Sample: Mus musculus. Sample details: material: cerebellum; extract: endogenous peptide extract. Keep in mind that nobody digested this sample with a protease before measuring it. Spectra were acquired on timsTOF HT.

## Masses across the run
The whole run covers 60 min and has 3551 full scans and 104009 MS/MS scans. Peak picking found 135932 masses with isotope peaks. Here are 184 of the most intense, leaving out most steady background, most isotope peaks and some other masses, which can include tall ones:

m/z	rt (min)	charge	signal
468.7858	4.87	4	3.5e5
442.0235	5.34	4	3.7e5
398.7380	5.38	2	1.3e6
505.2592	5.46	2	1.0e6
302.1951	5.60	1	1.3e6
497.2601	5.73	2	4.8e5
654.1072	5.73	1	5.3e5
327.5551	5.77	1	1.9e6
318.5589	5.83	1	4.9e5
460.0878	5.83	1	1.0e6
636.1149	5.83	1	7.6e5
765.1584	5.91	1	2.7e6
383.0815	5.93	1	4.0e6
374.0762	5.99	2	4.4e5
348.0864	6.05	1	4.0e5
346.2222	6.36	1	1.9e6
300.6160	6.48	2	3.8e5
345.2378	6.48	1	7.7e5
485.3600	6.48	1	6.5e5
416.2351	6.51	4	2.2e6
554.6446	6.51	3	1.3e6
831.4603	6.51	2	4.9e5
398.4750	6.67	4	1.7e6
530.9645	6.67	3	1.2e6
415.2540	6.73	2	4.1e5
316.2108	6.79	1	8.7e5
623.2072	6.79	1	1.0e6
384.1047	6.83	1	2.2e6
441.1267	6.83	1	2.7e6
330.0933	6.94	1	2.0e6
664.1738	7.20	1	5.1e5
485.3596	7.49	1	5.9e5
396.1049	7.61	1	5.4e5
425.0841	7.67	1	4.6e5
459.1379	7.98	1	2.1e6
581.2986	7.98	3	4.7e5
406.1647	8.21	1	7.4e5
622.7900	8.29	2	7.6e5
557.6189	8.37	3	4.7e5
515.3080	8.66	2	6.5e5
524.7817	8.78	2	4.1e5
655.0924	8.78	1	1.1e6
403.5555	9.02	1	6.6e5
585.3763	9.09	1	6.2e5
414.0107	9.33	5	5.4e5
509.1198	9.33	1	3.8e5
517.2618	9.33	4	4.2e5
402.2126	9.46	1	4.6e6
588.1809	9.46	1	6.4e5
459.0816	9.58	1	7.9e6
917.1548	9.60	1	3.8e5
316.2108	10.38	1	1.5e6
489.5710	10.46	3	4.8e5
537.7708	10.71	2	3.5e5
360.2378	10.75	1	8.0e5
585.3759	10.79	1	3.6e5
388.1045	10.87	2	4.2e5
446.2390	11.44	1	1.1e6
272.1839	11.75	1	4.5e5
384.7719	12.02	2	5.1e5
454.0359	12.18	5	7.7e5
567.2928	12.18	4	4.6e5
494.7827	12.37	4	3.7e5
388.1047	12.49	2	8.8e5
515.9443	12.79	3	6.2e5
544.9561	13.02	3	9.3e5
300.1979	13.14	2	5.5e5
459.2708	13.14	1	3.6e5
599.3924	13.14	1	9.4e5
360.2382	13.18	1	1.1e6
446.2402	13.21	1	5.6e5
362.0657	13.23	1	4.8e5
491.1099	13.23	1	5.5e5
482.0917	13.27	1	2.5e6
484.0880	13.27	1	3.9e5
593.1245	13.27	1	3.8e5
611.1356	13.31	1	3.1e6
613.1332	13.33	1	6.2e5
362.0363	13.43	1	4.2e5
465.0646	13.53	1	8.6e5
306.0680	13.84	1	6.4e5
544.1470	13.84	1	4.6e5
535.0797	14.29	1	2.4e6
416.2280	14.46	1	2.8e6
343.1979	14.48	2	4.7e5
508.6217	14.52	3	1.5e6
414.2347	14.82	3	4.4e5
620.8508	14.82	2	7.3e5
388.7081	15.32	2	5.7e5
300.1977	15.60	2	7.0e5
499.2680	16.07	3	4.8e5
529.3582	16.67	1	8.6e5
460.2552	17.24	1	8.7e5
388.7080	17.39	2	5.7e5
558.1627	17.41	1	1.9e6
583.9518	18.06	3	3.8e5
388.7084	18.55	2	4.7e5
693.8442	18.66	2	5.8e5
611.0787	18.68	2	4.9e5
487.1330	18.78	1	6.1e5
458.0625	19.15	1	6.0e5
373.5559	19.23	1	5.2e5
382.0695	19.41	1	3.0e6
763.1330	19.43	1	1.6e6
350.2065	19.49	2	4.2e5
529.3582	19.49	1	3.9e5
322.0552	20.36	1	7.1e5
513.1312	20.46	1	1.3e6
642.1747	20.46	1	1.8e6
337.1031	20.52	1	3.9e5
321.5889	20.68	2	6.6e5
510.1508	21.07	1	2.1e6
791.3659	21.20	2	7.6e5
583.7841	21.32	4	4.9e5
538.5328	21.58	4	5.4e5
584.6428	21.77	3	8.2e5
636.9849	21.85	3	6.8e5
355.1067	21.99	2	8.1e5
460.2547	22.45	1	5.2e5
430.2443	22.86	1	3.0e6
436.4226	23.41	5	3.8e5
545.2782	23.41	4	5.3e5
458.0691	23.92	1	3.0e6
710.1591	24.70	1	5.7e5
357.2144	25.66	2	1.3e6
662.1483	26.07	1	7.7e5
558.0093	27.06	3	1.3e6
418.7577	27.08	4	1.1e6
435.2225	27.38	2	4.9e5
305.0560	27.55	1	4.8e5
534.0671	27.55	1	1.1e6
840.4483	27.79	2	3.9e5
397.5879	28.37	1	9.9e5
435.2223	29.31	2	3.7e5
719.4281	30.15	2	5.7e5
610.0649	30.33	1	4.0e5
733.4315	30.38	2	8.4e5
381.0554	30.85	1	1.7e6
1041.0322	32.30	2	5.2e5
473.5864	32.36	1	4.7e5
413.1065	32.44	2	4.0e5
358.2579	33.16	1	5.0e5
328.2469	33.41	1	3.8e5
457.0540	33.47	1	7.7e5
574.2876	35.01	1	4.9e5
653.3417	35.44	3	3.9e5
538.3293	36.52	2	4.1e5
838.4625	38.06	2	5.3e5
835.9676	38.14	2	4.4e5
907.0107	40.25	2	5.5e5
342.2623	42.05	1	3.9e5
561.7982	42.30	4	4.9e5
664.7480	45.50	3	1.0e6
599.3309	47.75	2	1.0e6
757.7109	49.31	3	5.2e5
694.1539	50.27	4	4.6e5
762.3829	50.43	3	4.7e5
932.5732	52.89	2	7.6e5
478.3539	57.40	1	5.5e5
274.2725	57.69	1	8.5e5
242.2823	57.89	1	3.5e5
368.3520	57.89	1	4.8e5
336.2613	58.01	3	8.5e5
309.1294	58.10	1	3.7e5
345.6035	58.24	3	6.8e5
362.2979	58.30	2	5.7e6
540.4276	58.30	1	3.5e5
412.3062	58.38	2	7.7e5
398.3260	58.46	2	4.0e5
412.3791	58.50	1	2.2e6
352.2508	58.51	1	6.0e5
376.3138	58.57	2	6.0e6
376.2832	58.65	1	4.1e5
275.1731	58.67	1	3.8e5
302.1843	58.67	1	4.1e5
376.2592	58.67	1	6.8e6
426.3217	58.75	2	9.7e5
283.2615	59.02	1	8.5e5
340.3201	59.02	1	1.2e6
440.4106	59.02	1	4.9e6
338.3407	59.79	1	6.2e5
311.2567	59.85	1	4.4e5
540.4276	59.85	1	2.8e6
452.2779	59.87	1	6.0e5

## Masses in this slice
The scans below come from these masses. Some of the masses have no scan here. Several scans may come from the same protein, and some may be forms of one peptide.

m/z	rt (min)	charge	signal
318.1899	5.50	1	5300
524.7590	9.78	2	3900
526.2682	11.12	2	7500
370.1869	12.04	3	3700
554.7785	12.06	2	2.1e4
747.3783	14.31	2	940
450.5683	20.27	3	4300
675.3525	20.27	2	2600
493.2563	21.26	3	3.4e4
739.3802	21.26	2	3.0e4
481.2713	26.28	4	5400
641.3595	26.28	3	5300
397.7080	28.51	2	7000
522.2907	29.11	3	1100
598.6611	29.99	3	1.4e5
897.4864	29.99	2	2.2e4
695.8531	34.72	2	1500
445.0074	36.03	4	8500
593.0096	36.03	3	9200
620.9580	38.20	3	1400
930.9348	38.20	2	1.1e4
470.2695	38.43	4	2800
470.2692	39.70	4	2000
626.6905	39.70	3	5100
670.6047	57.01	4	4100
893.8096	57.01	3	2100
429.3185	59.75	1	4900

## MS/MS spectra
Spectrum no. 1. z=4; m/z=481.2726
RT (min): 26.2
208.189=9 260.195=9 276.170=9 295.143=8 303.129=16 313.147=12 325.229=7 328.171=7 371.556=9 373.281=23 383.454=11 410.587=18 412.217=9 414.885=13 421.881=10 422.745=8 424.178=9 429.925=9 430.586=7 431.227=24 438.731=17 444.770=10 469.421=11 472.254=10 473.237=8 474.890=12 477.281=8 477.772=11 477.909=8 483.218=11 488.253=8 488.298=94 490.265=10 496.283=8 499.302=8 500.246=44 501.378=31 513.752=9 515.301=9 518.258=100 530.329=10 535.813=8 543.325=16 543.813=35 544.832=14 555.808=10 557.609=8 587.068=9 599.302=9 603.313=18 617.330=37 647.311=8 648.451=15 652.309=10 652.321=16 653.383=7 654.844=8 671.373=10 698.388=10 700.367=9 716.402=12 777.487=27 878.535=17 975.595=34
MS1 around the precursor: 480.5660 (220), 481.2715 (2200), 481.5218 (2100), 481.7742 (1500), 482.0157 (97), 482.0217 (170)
Peak identities:
m/z 518.258: b6
m/z 488.298: y8²⁺
m/z 500.246: b6-H2O
m/z 617.330: b7
m/z 543.813: y9-NH3²⁺
m/z 975.595: y8
m/z 501.378: y4
m/z 777.487: y6
m/z 431.227: b5
m/z 373.281: y3
m/z 603.313: internal-PTEFK
m/z 878.535: y7
m/z 543.325: y9-H2O²⁺
m/z 303.129: internal-SSGA
m/z 648.451: y5
m/z 716.402: internal-PTEFKI
m/z 490.265: a6
m/z 700.367: b8-H2O
m/z 260.195: y2
m/z 276.170: internal-FK
m/z 653.383: y11²⁺
Possible peptides:
* KSSGASVTTQPTEFKIKL, 0.99

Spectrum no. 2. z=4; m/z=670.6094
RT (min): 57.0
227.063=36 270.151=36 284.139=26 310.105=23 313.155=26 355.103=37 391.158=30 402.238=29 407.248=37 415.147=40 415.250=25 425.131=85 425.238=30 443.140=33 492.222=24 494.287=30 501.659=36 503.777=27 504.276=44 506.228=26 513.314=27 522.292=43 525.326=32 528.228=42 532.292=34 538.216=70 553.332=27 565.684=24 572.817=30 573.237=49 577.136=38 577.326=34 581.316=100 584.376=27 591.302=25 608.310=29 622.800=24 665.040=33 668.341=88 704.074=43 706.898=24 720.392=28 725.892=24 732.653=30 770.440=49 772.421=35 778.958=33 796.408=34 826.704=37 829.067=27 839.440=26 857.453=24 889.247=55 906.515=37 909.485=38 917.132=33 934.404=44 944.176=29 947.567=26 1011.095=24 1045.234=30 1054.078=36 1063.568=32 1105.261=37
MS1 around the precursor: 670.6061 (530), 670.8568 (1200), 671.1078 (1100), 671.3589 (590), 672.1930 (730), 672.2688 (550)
Peak identities:
m/z 668.341: y5
m/z 522.292: y13³⁺
m/z 909.485: y7
m/z 227.063: b2-H2O
m/z 532.292: y9²⁺
m/z 577.326: y20⁴⁺
m/z 796.408: y6
m/z 665.040: y17³⁺
m/z 443.140: b4-H2O
m/z 1063.568: y9
m/z 425.238: y11³⁺
m/z 503.777: y8²⁺
Possible peptides:
* EDESILDTVIKYLPGPLQDMFKK, 0.90

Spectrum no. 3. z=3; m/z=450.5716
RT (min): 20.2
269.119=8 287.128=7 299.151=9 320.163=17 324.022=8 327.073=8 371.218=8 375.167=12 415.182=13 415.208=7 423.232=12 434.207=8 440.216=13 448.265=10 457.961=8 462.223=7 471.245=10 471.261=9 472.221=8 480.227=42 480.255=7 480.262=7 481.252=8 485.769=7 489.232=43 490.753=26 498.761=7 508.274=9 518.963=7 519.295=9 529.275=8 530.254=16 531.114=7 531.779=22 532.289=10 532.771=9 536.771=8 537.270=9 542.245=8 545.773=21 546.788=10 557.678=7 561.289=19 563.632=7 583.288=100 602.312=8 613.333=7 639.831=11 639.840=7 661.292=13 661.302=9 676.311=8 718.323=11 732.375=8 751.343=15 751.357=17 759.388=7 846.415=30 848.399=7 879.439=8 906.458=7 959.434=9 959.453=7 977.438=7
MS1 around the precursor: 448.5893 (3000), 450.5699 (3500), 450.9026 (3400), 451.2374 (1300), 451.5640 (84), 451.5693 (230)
Peak identities:
m/z 583.288: y12²⁺
m/z 490.753: y9²⁺
m/z 545.773: y11-H2O²⁺
m/z 320.163: y3
m/z 751.343: y7
m/z 440.216: y8²⁺
m/z 375.167: internal-KDM
m/z 639.831: y13²⁺
m/z 448.265: y4
m/z 471.261: b6
m/z 879.439: y8
Possible peptides:
* ALGGATKDMGKMLG, 0.99

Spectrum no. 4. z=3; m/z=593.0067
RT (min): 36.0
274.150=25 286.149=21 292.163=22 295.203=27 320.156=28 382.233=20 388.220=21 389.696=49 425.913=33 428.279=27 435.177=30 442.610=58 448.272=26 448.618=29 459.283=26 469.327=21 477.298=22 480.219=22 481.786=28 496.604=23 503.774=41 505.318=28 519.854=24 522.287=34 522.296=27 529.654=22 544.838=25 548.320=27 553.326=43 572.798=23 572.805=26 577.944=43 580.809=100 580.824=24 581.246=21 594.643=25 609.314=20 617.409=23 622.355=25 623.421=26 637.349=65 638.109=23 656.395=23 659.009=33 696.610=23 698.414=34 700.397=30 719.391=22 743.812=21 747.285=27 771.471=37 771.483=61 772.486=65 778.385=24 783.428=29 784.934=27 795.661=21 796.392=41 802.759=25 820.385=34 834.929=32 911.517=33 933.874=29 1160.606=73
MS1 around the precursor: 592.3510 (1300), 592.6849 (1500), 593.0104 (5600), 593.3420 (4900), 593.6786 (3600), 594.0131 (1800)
Peak identities:
m/z 580.809: y10²⁺
m/z 1160.606: y10
m/z 637.349: y11²⁺
m/z 389.696: y6-H2O²⁺
m/z 553.326: y4
m/z 503.774: y8²⁺
m/z 796.392: y6
m/z 771.471: b7
m/z 522.287: y13³⁺
m/z 778.385: y6-H2O
m/z 617.409: b5
Possible peptides:
* VIKYLPGPLQDMFKK, 0.45
* VLKYLPGPLQDMFKK, 0.45
These differ only by I and L, which have the same mass.

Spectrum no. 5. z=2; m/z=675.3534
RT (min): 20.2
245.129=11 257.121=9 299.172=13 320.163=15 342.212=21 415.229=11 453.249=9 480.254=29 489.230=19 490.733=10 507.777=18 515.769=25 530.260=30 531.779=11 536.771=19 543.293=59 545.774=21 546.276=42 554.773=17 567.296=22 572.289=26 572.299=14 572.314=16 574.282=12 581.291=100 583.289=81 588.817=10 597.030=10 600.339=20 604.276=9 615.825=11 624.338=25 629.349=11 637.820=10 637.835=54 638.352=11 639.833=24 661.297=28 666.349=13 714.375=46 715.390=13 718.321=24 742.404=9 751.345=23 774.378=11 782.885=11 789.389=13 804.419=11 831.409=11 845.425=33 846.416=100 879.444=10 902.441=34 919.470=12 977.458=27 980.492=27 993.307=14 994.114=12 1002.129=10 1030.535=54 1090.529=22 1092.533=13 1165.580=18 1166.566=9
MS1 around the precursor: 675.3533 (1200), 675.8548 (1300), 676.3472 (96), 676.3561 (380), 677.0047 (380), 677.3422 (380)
The same neutral mass as scan 3, in a different charge state and at about the same time. The peaks in common include scan 3's y3, y7, y8, y12²⁺ and y13²⁺.
Peak identities:
m/z 581.291: b12²⁺
m/z 583.289: y12²⁺
m/z 637.835: b13²⁺
m/z 1030.535: b11
m/z 714.375: b8
m/z 902.441: b10
m/z 845.425: b9
m/z 980.492: y9
m/z 572.289: b12-H2O²⁺
m/z 515.769: b11²⁺
m/z 639.833: y13²⁺
m/z 751.345: y7
m/z 1090.529: y11-H2O
m/z 545.774: y11-H2O²⁺
m/z 1165.580: y12
m/z 554.773: y11²⁺
m/z 320.163: y3
m/z 299.172: b4
m/z 666.349: parent-H2O²⁺
m/z 574.282: y12-H2O²⁺
m/z 879.444: y8
m/z 453.249: b6-H2O
Possible peptides:
* ALGGATKDMGKMLG, 0.99

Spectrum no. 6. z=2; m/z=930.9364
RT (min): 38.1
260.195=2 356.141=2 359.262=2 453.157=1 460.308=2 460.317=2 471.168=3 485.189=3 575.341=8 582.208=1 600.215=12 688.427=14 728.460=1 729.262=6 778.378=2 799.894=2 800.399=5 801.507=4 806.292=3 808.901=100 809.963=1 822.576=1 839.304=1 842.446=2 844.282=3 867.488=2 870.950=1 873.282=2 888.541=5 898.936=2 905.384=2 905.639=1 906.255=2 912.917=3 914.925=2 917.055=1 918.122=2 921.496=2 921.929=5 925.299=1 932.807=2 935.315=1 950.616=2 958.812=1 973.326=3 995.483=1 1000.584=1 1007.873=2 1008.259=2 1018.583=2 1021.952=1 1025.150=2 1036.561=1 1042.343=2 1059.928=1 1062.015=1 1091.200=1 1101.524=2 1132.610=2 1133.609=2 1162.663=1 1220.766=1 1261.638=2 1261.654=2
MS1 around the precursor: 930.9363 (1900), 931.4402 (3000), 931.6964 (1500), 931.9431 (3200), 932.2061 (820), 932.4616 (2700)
Peak identities:
m/z 808.901: y14²⁺
m/z 688.427: y6
m/z 600.215: b5
m/z 575.341: y5
m/z 729.262: b6
m/z 921.929: parent-H2O²⁺
m/z 888.541: y8
m/z 801.507: y7
m/z 844.282: b7
m/z 485.189: internal-EPEE
m/z 471.168: b4
m/z 973.326: b8
m/z 1133.609: y10+i
m/z 1132.610: y10
m/z 1261.654: y11
m/z 799.894: y14-H2O²⁺
m/z 260.195: y2
m/z 1042.343: b9-H2O
m/z 359.262: y3
m/z 460.317: y4
m/z 453.157: b4-H2O
m/z 582.208: b5-H2O
Possible peptides:
* DEPEEEDESILDTVIK, 0.99

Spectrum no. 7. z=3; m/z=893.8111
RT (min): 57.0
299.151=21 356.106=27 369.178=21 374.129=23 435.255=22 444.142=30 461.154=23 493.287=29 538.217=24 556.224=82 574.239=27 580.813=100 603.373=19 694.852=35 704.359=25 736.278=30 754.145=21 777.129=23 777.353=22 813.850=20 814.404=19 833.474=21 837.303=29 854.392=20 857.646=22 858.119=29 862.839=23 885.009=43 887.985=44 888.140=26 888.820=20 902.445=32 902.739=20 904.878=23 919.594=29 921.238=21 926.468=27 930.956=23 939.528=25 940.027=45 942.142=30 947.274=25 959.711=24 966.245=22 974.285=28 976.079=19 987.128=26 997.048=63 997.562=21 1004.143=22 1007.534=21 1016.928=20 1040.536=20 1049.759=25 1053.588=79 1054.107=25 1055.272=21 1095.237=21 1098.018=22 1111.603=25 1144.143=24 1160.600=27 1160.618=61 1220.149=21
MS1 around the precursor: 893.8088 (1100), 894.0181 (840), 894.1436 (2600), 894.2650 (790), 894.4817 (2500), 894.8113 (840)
Peak identities:
m/z 580.813: y10²⁺
m/z 556.224: b5-H2O
m/z 1053.588: y18²⁺
m/z 997.048: y17²⁺
m/z 1160.618: y10
m/z 940.027: y16²⁺+i
m/z 694.852: b12-H2O²⁺
m/z 574.239: b5
m/z 356.106: b3-H2O
m/z 888.140: parent-NH3³⁺
m/z 939.528: y16²⁺
m/z 461.154: b4
Possible peptides:
* EDESILDTVIKYLPGPLQDMFKK, 0.60

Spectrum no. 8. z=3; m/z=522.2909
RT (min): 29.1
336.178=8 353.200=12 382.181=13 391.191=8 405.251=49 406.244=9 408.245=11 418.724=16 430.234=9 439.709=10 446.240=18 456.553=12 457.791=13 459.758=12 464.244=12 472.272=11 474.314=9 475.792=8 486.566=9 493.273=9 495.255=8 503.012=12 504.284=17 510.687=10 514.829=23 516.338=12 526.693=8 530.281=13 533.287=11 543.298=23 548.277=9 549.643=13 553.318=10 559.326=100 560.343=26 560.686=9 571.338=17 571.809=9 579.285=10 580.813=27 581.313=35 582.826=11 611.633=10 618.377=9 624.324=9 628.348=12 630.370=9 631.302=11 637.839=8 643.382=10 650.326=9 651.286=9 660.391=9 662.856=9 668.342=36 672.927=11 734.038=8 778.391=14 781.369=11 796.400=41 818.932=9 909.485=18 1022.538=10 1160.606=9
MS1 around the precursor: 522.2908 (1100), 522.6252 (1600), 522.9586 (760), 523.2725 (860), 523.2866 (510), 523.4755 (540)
Against scan 2, the neutral mass is about 1114.56 Da lighter. The peaks in common include scan 2's y5, y6 and y7.
Peak identities:
m/z 559.326: b5
m/z 405.251: b3
m/z 796.400: y6
m/z 668.342: y5
m/z 581.313: y10²⁺+i
m/z 580.813: y10²⁺
m/z 446.240: y7-H2O²⁺
m/z 909.485: y7
m/z 778.391: y6-H2O
m/z 628.348: y11-H2O²⁺
m/z 553.318: y4
m/z 1160.606: y10
m/z 571.809: y10-H2O²⁺
m/z 650.326: y5-H2O
m/z 495.255: y8-NH3²⁺
Possible peptides:
* KYLPGPLQDMFKK, 0.99

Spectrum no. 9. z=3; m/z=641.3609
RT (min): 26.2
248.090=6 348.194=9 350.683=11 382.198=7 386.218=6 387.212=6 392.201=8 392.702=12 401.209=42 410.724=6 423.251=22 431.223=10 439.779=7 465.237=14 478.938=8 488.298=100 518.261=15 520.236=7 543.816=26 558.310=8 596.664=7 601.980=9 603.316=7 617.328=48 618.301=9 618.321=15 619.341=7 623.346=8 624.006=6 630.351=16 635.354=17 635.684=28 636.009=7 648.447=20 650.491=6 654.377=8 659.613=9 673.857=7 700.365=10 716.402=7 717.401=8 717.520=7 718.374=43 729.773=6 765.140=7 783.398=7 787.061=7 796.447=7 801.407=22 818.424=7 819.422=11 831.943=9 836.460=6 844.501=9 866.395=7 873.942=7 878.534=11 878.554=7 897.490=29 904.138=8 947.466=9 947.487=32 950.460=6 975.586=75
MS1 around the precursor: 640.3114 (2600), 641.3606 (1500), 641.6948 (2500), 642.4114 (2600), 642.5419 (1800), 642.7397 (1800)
Same neutral mass as scan 1, at another charge and at about the same time. Recurring here: scan 1's b5, b6, b7, y5, y7, y8 and y8²⁺.
Peak identities:
m/z 488.298: y8²⁺
m/z 975.586: y8
m/z 617.328: b7
m/z 718.374: b8
m/z 401.209: b9-H2O²⁺
m/z 947.487: b10
m/z 897.490: y17²⁺
m/z 635.684: parent-NH3³⁺
m/z 543.816: y9-NH3²⁺
m/z 801.407: b9-H2O
m/z 648.447: y5
m/z 635.354: parent-H2O³⁺
m/z 518.261: b6
m/z 465.237: b10-H2O²⁺
m/z 819.422: b9
m/z 350.683: b8-H2O²⁺
m/z 878.534: y7
m/z 700.365: b8-H2O
m/z 431.223: b5
m/z 831.943: b16²⁺
m/z 603.316: internal-PTEFK
m/z 716.402: internal-PTEFKI
m/z 439.779: y7²⁺
Possible peptides:
* KSSGASVTTQPTEFKIKL, 0.99

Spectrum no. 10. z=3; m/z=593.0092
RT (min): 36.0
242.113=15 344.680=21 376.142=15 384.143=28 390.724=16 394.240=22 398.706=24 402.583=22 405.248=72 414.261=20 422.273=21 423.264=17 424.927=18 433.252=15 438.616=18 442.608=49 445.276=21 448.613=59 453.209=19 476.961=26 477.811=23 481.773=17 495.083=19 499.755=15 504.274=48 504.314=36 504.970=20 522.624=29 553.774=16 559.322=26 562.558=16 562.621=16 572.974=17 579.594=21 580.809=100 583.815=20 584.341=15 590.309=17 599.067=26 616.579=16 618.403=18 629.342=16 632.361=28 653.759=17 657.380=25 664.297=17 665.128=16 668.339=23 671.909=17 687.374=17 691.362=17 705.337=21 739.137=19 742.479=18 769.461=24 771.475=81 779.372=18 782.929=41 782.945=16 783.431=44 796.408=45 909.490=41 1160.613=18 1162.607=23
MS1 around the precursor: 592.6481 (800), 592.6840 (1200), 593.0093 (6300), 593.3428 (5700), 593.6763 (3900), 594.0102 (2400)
Peak identities:
m/z 580.809: y10²⁺
m/z 771.475: b7
m/z 405.248: y3-NH3
m/z 796.408: y6
m/z 783.431: y13²⁺+i
m/z 909.490: y7
m/z 782.929: y13²⁺
m/z 504.314: b4
m/z 398.706: y6²⁺
m/z 668.339: y5
m/z 422.273: y3
m/z 779.372: y6-NH3
m/z 1160.613: y10
Possible peptides:
* VIKYLPGPLQDMFKK, 0.50
* VLKYLPGPLQDMFKK, 0.50
These differ only by I and L, which have the same mass.

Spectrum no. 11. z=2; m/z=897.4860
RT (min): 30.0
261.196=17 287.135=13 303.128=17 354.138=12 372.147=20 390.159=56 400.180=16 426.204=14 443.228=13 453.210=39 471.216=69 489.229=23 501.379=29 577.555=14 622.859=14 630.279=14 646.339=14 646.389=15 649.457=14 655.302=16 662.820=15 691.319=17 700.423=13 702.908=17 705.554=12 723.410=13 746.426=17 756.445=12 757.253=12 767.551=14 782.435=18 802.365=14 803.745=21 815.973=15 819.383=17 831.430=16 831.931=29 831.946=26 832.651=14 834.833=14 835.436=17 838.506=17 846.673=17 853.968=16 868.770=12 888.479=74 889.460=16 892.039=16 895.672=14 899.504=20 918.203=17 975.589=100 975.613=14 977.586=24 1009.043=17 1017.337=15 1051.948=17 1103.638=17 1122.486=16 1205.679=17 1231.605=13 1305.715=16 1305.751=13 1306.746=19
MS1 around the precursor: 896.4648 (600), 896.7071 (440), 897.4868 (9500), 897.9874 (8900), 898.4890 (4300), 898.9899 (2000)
Relative to scan 9, this peptide measures about 128.10 Da lighter. Recurring here: that scan's y8. Moved by the same mass: that scan's b5 to 303.128 (b4 here), b6 to 390.159 (b5 here), b7 to 489.229 (b6 here), b9 to 691.319 (b8 here), b10 to 819.383 (b9 here).
Peak identities:
m/z 975.589: y8
m/z 888.479: parent-H2O²⁺
m/z 471.216: b6-H2O
m/z 390.159: b5
m/z 831.931: b16²⁺
m/z 501.379: y4
m/z 489.229: b6
m/z 372.147: b5-H2O
m/z 1306.746: y11+i
m/z 819.383: b9
m/z 702.908: y12²⁺
m/z 691.319: b8
m/z 746.426: y13²⁺
m/z 303.128: b4
m/z 1103.638: y9
m/z 853.968: y16²⁺
m/z 802.365: b9-NH3
m/z 1305.751: y11
Possible peptides:
* SSGASVTTQPTEFKIKL, 0.99

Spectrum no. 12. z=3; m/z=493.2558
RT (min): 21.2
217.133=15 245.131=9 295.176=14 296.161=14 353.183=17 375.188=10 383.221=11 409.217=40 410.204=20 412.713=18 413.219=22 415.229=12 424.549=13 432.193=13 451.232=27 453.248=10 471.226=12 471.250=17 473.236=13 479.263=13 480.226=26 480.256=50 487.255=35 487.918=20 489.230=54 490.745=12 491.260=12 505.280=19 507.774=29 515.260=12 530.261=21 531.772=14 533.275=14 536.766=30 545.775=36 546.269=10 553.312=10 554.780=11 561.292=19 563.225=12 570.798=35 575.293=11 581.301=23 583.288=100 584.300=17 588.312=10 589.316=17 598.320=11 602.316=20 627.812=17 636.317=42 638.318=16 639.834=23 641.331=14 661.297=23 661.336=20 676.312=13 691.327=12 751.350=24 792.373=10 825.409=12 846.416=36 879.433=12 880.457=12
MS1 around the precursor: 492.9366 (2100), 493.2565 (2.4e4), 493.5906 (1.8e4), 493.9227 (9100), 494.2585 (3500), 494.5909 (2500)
Compared with scan 3, this peptide measures about 128.05 Da heavier. The peaks in common include that scan's y7, y8, y9²⁺, y12²⁺ and y13²⁺.
Peak identities:
m/z 583.288: y12²⁺
m/z 480.256: b6-H2O
m/z 636.317: y6
m/z 409.217: b5-H2O
m/z 545.775: y11-H2O²⁺
m/z 570.798: b12-H2O²⁺
m/z 487.255: parent-H2O³⁺
m/z 751.350: y7
m/z 639.834: y13²⁺
m/z 581.301: b7-H2O
m/z 410.204: b5-NH3
m/z 505.280: y5
m/z 412.713: b9-H2O²⁺
m/z 353.183: b4-NH3
m/z 295.176: b3-H2O
m/z 296.161: b3-NH3
m/z 432.193: internal-KDMG
m/z 490.745: y9²⁺
m/z 879.433: y8
m/z 825.409: b9-NH3
m/z 554.780: y11²⁺
m/z 546.269: y11-NH3²⁺
m/z 245.131: internal-ML
Possible peptides:
* QALGGATKDMGKMLG, 0.99

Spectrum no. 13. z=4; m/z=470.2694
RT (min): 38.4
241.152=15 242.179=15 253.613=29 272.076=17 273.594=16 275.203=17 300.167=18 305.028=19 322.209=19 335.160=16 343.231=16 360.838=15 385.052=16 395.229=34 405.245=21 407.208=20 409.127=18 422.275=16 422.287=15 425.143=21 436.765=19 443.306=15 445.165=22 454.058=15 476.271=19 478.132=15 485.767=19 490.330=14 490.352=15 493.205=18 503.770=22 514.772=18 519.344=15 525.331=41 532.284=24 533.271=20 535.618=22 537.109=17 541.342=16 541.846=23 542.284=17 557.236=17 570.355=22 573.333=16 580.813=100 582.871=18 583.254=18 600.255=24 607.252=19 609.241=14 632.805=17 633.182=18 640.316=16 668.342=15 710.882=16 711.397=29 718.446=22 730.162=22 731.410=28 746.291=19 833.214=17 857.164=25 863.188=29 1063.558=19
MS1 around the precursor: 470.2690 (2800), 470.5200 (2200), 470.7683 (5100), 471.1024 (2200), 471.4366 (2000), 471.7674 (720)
Peak identities:
m/z 580.813: y10²⁺
m/z 532.284: y9²⁺
m/z 718.446: b6
m/z 503.770: y8²⁺
m/z 405.245: y3-NH3
m/z 407.208: internal-MFK
m/z 436.765: b8²⁺
m/z 1063.558: y9
m/z 275.203: y2
m/z 422.275: y3
m/z 668.342: y5
Possible peptides:
* TVIKYLPGPLQDMFKK, 0.45
* TVLKYLPGPLQDMFKK, 0.45
These differ only by I and L, which have the same mass.

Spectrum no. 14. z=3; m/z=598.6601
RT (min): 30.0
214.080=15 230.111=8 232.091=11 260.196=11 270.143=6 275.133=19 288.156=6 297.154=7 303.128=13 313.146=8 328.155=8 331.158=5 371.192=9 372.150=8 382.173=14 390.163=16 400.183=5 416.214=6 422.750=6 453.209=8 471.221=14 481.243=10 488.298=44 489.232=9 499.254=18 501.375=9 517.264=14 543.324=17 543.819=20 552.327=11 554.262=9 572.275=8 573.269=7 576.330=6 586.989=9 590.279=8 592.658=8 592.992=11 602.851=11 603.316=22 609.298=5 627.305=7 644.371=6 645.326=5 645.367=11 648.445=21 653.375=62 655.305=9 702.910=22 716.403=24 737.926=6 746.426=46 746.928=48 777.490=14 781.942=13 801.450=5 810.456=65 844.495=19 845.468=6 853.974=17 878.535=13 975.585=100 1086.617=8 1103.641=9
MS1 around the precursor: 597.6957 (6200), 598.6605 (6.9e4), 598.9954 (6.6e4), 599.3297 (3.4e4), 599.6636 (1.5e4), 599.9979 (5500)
Same neutral mass as scan 11, at another charge and at about the same time. Shared peaks include that scan's b5, b6, y4, y8, y9, y12²⁺, y13²⁺ and y16²⁺.
Peak identities:
m/z 975.585: y8
m/z 810.456: y15²⁺
m/z 653.375: y11²⁺
m/z 746.928: y13²⁺+i
m/z 746.426: y13²⁺
m/z 488.298: y8²⁺
m/z 716.403: internal-PTEFKI
m/z 702.910: y12²⁺
m/z 603.316: internal-PTEFK
m/z 648.445: y5
m/z 543.819: y9-NH3²⁺
m/z 275.133: a4
m/z 853.974: y16²⁺
m/z 543.324: y9-H2O²⁺
m/z 390.163: b5
m/z 214.080: b3-H2O
m/z 471.221: b6-H2O
m/z 777.490: y6
m/z 878.535: y7
m/z 781.942: y14²⁺
m/z 303.128: b4
m/z 552.327: y9²⁺
m/z 260.196: y2
m/z 592.992: parent-NH3³⁺
m/z 602.851: y10²⁺
m/z 232.091: b3
m/z 501.375: y4
m/z 489.232: b6
m/z 1103.641: y9
m/z 372.150: b5-H2O
m/z 592.658: parent-H2O³⁺
m/z 590.279: b7
m/z 572.275: b7-H2O
m/z 1086.617: y9-NH3
m/z 270.143: internal-SVT-H2O
m/z 644.371: y11-H2O²⁺
m/z 288.156: internal-SVT
m/z 845.468: y16-NH3²⁺
m/z 801.450: y15-H2O²⁺
Possible peptides:
* SSGASVTTQPTEFKIKL, 0.99

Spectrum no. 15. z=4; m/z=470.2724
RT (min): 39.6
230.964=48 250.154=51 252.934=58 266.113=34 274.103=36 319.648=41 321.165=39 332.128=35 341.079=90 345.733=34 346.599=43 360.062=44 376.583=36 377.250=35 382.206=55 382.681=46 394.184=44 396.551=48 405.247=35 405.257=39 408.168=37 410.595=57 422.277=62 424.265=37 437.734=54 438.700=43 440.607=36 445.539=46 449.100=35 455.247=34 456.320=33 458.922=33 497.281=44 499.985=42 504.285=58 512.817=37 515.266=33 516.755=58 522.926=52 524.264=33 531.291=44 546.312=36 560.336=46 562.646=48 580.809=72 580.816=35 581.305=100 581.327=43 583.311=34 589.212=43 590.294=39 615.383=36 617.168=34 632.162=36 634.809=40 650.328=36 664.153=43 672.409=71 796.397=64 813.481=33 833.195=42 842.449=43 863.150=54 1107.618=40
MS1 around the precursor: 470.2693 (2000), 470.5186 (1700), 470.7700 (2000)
Peak identities:
m/z 581.305: y10²⁺+i
m/z 580.809: y10²⁺
m/z 796.397: y6
m/z 422.277: y3
m/z 650.328: y5-H2O
m/z 405.247: y3-NH3
m/z 455.247: y7²⁺
Possible peptides:
* TVIKYLPGPLQDMFKK, 0.45
* TVLKYLPGPLQDMFKK, 0.45
These differ only by I and L, which have the same mass.

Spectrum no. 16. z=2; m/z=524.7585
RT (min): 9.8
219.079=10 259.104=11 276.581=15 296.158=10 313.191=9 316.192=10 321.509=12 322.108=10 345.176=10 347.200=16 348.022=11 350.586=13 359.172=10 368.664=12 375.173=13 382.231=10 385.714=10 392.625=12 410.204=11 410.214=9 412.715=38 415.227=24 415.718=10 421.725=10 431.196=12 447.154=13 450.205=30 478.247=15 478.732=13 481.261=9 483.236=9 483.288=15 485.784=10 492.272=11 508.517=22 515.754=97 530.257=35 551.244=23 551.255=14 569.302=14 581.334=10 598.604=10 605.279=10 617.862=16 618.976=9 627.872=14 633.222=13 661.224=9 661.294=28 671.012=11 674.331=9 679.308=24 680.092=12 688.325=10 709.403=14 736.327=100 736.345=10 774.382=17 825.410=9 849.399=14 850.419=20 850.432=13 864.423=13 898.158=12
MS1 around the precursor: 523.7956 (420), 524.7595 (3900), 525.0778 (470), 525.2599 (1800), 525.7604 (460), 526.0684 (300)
Peak identities:
m/z 736.327: y8
m/z 515.754: parent-H2O²⁺
m/z 412.715: b9-H2O²⁺
m/z 450.205: y4
m/z 661.294: y7-H2O
m/z 679.308: y7
m/z 551.244: y5
m/z 709.403: b8-H2O
m/z 849.399: y9
m/z 478.732: b10-NH3²⁺
m/z 375.173: internal-KDM
m/z 368.664: y8²⁺
m/z 410.204: b5-NH3
m/z 322.108: y3
m/z 345.176: internal-TKD
m/z 421.725: b9²⁺
m/z 296.158: b3-NH3
m/z 825.410: b9-NH3
m/z 313.191: b3
Possible peptides:
* QALGGATKDMG, 0.99

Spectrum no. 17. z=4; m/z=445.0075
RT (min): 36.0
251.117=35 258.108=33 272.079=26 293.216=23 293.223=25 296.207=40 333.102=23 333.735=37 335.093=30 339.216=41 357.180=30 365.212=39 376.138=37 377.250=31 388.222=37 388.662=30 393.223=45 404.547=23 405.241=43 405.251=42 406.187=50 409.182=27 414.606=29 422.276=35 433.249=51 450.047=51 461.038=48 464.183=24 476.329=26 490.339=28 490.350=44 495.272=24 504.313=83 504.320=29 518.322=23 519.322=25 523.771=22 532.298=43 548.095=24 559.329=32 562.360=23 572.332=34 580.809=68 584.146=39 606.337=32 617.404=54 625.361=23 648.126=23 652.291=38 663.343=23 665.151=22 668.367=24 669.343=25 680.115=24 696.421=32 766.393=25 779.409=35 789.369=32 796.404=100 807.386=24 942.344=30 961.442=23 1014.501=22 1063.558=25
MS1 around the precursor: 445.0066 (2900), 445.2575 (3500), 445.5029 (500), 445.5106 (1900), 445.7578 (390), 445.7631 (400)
Peak identities:
m/z 796.404: y6
m/z 580.809: y10²⁺
m/z 617.404: b5
m/z 405.251: y3-NH3
m/z 422.276: y3
m/z 504.320: b4
m/z 1063.558: y9
m/z 523.771: y9-NH3²⁺
Possible peptides:
* VIKYLPGPLQDMFKK, 0.45
* VLKYLPGPLQDMFKK, 0.45
These differ only by I and L, which have the same mass.

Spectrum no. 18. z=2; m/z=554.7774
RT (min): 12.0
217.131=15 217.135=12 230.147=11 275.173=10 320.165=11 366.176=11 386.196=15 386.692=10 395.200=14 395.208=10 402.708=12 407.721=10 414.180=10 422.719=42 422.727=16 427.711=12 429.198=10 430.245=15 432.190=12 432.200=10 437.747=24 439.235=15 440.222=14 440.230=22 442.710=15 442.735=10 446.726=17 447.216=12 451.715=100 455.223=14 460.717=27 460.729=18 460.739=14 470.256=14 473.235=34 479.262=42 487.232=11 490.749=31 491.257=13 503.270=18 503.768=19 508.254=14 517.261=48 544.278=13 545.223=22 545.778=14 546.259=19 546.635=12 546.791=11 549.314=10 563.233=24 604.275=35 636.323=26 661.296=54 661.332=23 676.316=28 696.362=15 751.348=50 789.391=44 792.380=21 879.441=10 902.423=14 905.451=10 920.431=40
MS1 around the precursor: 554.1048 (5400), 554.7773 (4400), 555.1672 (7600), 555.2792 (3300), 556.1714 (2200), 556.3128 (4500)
Compared with scan 5, this peptide measures about 241.15 Da lighter. The peaks in common include that scan's y3, y7 and y8. Moved by the same mass, divided by the ion's charge: scan 5's b8 to 473.235 (b5 here), b9 to 604.275 (b6 here), b10 to 661.296 (b7 here), b11 to 789.391 (b8 here), b11²⁺ to 395.200 (b8²⁺ here).
Peak identities:
m/z 451.715: b9-H2O²⁺
m/z 661.296: b7
m/z 751.348: y7
m/z 517.261: b10²⁺
m/z 789.391: b8
m/z 920.431: b9
m/z 604.275: b6
m/z 473.235: b5
m/z 490.749: y9²⁺
m/z 460.717: b9²⁺
m/z 636.323: y6
m/z 546.259: parent-NH3²⁺
m/z 386.196: b8-H2O²⁺
m/z 430.245: y4-H2O
m/z 545.778: parent-H2O²⁺
m/z 395.200: b8²⁺
m/z 440.222: y8²⁺
m/z 902.423: b9-H2O
m/z 455.223: b5-H2O
m/z 508.254: b10-H2O²⁺
m/z 432.190: internal-KDMG
m/z 320.165: y3
m/z 879.441: y8
Possible peptides:
* GATKDMGKMLG, 0.99

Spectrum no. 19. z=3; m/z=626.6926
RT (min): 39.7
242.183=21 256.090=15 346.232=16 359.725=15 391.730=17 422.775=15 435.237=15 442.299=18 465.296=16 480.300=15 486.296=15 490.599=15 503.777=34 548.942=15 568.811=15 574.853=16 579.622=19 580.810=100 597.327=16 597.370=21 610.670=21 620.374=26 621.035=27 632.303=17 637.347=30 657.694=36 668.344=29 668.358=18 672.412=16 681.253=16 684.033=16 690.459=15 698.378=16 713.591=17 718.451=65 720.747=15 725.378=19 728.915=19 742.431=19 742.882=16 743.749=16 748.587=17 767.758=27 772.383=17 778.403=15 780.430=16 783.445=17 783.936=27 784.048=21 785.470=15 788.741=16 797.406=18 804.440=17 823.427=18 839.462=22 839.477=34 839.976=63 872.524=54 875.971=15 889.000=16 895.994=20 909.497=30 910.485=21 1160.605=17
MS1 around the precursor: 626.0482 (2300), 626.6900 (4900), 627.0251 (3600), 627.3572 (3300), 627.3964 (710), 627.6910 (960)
Peak identities:
m/z 580.810: y10²⁺
m/z 718.451: b6
m/z 839.976: y14²⁺+i
m/z 872.524: b8
m/z 839.477: y14²⁺
m/z 503.777: y8²⁺
m/z 909.497: y7
m/z 637.347: y11²⁺
m/z 668.344: y5
m/z 442.299: b4
m/z 1160.605: y10
m/z 889.000: y15²⁺
m/z 778.403: y6-H2O
m/z 690.459: a6
m/z 359.725: b6²⁺
Possible peptides:
* TVIKYLPGPLQDMFKK, 0.50
* TVLKYLPGPLQDMFKK, 0.50
These differ only by I and L, which have the same mass.

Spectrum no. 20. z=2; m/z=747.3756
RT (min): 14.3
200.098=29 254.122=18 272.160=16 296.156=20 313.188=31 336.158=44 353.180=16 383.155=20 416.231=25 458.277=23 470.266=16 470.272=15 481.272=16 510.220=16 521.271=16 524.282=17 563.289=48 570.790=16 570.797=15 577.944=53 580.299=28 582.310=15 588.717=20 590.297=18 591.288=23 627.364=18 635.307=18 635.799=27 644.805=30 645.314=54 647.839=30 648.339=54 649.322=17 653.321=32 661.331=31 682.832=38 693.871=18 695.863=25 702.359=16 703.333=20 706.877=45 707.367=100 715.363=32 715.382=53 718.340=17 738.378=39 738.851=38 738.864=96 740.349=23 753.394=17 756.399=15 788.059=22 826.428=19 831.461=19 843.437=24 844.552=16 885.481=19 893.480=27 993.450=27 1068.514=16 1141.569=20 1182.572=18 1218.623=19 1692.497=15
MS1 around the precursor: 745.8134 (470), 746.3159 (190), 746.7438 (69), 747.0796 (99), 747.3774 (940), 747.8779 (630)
Relative to scan 12, the neutral mass is about 15.99 Da heavier. Shifted by that mass, divided by the ion's charge: scan 12's y5 to 521.271, y12²⁺ to 591.288, y13²⁺ to 647.839.
Peak identities:
m/z 738.864: parent-NH3²⁺
m/z 715.382: parent-CH4SO²⁺
m/z 336.158: y3
m/z 738.378: parent-H2O²⁺
m/z 653.321: b13²⁺
m/z 313.188: b3
m/z 644.805: b13-NH3²⁺
m/z 647.839: y13²⁺
m/z 591.288: y12²⁺
m/z 296.156: b3-NH3
m/z 1141.569: b12-NH3
m/z 272.160: y3-CH4SO
m/z 353.180: b4-NH3
m/z 521.271: y5
m/z 570.797: b12-H2O²⁺
Possible peptides:
* QALGGATKDMGKM[+15.9949]LG, 0.90

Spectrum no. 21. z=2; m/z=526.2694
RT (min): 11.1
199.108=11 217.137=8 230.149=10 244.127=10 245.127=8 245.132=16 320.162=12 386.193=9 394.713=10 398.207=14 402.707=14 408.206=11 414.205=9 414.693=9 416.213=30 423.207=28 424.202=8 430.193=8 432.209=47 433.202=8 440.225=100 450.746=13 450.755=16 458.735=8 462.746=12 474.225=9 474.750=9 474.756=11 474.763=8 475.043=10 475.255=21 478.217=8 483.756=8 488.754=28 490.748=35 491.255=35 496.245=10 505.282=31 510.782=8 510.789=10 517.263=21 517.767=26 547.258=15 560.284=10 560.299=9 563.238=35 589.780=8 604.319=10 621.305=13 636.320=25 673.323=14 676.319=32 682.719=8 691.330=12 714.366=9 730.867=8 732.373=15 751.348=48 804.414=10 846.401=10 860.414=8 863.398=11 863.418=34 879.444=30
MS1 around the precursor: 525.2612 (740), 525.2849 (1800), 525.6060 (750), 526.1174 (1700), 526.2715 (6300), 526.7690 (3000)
Relative to scan 18, this peptide measures about 57.02 Da lighter. Shared peaks include that scan's y3, y6, y7, y8, y8²⁺ and y9²⁺. Shifted by that mass, divided by the ion's charge: that scan's b5 to 416.213 (b4 here), b6 to 547.258 (b5 here), b8 to 732.373 (b7 here), b9 to 863.418 (b8 here), b9²⁺ to 432.209 (b8²⁺ here).
Peak identities:
m/z 440.225: y8²⁺
m/z 751.348: y7
m/z 432.209: b8²⁺
m/z 490.748: y9²⁺
m/z 863.418: b8
m/z 505.282: y5
m/z 416.213: b4
m/z 879.444: y8
m/z 423.207: b8-H2O²⁺
m/z 488.754: b9²⁺
m/z 517.767: parent-H2O²⁺+i
m/z 636.320: y6
m/z 517.263: parent-H2O²⁺
m/z 245.132: internal-ML
m/z 732.373: b7
m/z 547.258: b5
m/z 398.207: b4-H2O
m/z 320.162: y3
m/z 230.149: internal-TK
m/z 714.366: b7-H2O
m/z 217.137: internal-ML-CO
Possible peptides:
* ATKDMGKMLG, 0.99

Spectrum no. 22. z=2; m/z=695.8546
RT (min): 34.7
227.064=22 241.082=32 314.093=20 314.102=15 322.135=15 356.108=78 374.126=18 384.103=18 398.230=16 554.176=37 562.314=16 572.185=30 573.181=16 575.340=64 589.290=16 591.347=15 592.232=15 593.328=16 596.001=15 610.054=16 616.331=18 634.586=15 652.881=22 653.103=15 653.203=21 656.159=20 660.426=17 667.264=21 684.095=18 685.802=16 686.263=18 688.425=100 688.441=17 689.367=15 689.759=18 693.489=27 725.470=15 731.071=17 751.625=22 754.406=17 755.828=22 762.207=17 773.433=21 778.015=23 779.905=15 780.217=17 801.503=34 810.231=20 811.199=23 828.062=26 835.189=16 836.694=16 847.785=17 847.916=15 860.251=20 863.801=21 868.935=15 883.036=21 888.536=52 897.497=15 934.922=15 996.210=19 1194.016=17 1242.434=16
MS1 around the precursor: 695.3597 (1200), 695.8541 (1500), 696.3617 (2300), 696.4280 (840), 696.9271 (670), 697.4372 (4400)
Relative to scan 6, the neutral mass is about 470.16 Da lighter. Recurring here: scan 6's y5, y6, y7 and y8. Shifted by that mass: scan 6's b7 to 374.126 (b3 here).
Peak identities:
m/z 688.425: y6
m/z 356.108: b3-H2O
m/z 575.340: y5
m/z 888.536: y8
m/z 801.503: y7
m/z 241.082: b2-H2O
m/z 572.185: b5-H2O
m/z 374.126: b3
Possible peptides:
* EEDESILDTVIK, 0.90

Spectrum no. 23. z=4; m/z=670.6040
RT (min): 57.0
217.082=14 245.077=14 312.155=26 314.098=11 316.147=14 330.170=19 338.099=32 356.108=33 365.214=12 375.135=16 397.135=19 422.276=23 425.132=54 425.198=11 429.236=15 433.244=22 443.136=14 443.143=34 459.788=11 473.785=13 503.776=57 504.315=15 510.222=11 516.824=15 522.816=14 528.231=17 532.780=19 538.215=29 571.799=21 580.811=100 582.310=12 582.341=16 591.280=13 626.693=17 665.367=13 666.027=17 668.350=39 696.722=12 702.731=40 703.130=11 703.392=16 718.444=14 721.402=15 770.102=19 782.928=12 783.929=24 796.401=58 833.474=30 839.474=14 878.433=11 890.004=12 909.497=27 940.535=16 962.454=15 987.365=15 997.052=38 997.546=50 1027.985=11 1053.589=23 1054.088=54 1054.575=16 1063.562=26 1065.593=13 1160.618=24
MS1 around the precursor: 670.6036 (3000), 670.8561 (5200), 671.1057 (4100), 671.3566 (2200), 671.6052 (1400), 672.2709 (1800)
The same precursor as scan 2 and at about the same time. Shared peaks include scan 2's y5, y6, y7, y8²⁺ and y9.
Peak identities:
m/z 580.811: y10²⁺
m/z 796.401: y6
m/z 503.776: y8²⁺
m/z 1054.088: y18²⁺+i
m/z 997.546: y17²⁺+i
m/z 702.731: y18³⁺
m/z 668.350: y5
m/z 997.052: y17²⁺
m/z 443.143: b4-H2O
m/z 356.108: b3-H2O
m/z 909.497: y7
m/z 1063.562: y9
m/z 1160.618: y10
m/z 1053.589: y18²⁺
m/z 422.276: y3
m/z 571.799: y10-H2O²⁺
m/z 626.693: y16³⁺
m/z 375.135: internal-QDM
m/z 429.236: internal-SILD
m/z 504.315: internal-VIKY
m/z 245.077: b2
m/z 217.082: a2
m/z 839.474: y14²⁺
m/z 782.928: y13²⁺
Possible peptides:
* EDESILDTVIKYLPGPLQDMFKK, 0.99

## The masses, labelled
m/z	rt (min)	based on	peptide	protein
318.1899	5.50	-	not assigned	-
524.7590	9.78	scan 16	QALGGATKDMG	Cplx1 (or a close relative)
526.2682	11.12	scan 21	ATKDMGKMLG	Cplx1 (or a close relative)
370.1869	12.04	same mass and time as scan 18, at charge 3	GATKDMGKMLG	Cplx1 (or a close relative)
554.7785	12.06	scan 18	GATKDMGKMLG	Cplx1 (or a close relative)
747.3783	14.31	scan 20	QALGGATKDMGKM[+15.9949]LG	Cplx1 (or a close relative)
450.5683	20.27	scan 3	ALGGATKDMGKMLG	Cplx1 (or a close relative)
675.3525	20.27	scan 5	ALGGATKDMGKMLG	Cplx1 (or a close relative)
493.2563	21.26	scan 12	QALGGATKDMGKMLG	Cplx1 (or a close relative)
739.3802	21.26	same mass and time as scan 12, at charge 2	QALGGATKDMGKMLG	Cplx1 (or a close relative)
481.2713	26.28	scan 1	KSSGASVTTQPTEFKIKL	Poldip3
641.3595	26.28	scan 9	KSSGASVTTQPTEFKIKL	Poldip3
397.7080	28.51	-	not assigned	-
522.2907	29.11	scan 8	KYLPGPLQDMFKK	Cplx1 (or a close relative)
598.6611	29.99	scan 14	SSGASVTTQPTEFKIKL	Poldip3
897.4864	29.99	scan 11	SSGASVTTQPTEFKIKL	Poldip3
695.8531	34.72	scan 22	EEDESILDTVIK	Cplx1
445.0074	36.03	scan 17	VIKYLPGPLQDMFKK (I or L uncertain)	Cplx1 (or a close relative)
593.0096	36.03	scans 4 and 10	VIKYLPGPLQDMFKK (I or L uncertain)	Cplx1 (or a close relative)
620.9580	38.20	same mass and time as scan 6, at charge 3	DEPEEEDESILDTVIK	Cplx1
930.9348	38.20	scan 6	DEPEEEDESILDTVIK	Cplx1
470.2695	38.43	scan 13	TVIKYLPGPLQDMFKK (I or L uncertain)	Cplx1 (or a close relative)
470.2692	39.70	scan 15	TVIKYLPGPLQDMFKK (I or L uncertain)	Cplx1 (or a close relative)
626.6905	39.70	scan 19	TVIKYLPGPLQDMFKK (I or L uncertain)	Cplx1 (or a close relative)
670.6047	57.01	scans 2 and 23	EDESILDTVIKYLPGPLQDMFKK	Cplx1
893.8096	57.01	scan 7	EDESILDTVIKYLPGPLQDMFKK (uncertain)	Cplx1, if the peptide is right
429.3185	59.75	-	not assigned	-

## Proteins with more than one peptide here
- Scans 1, 9, 11 and 14: 2 peptides of Polymerase delta-interacting protein 3 (Poldip3, Q8BG81). These scans cover residues 403-420 of its 420 residues.
- Scans 2, 3, 4, 5, 6, 8, 10, 12, 13, 15, 16, 17, 18, 19, 20, 21, 22 and 23: 11 peptides of Complexin-1 (Cplx1, P63040). These scans cover residues 7-21 and 107-134 of its 134 residues. 8 of the peptides could also come from a close relative. Scan 7 may belong here too.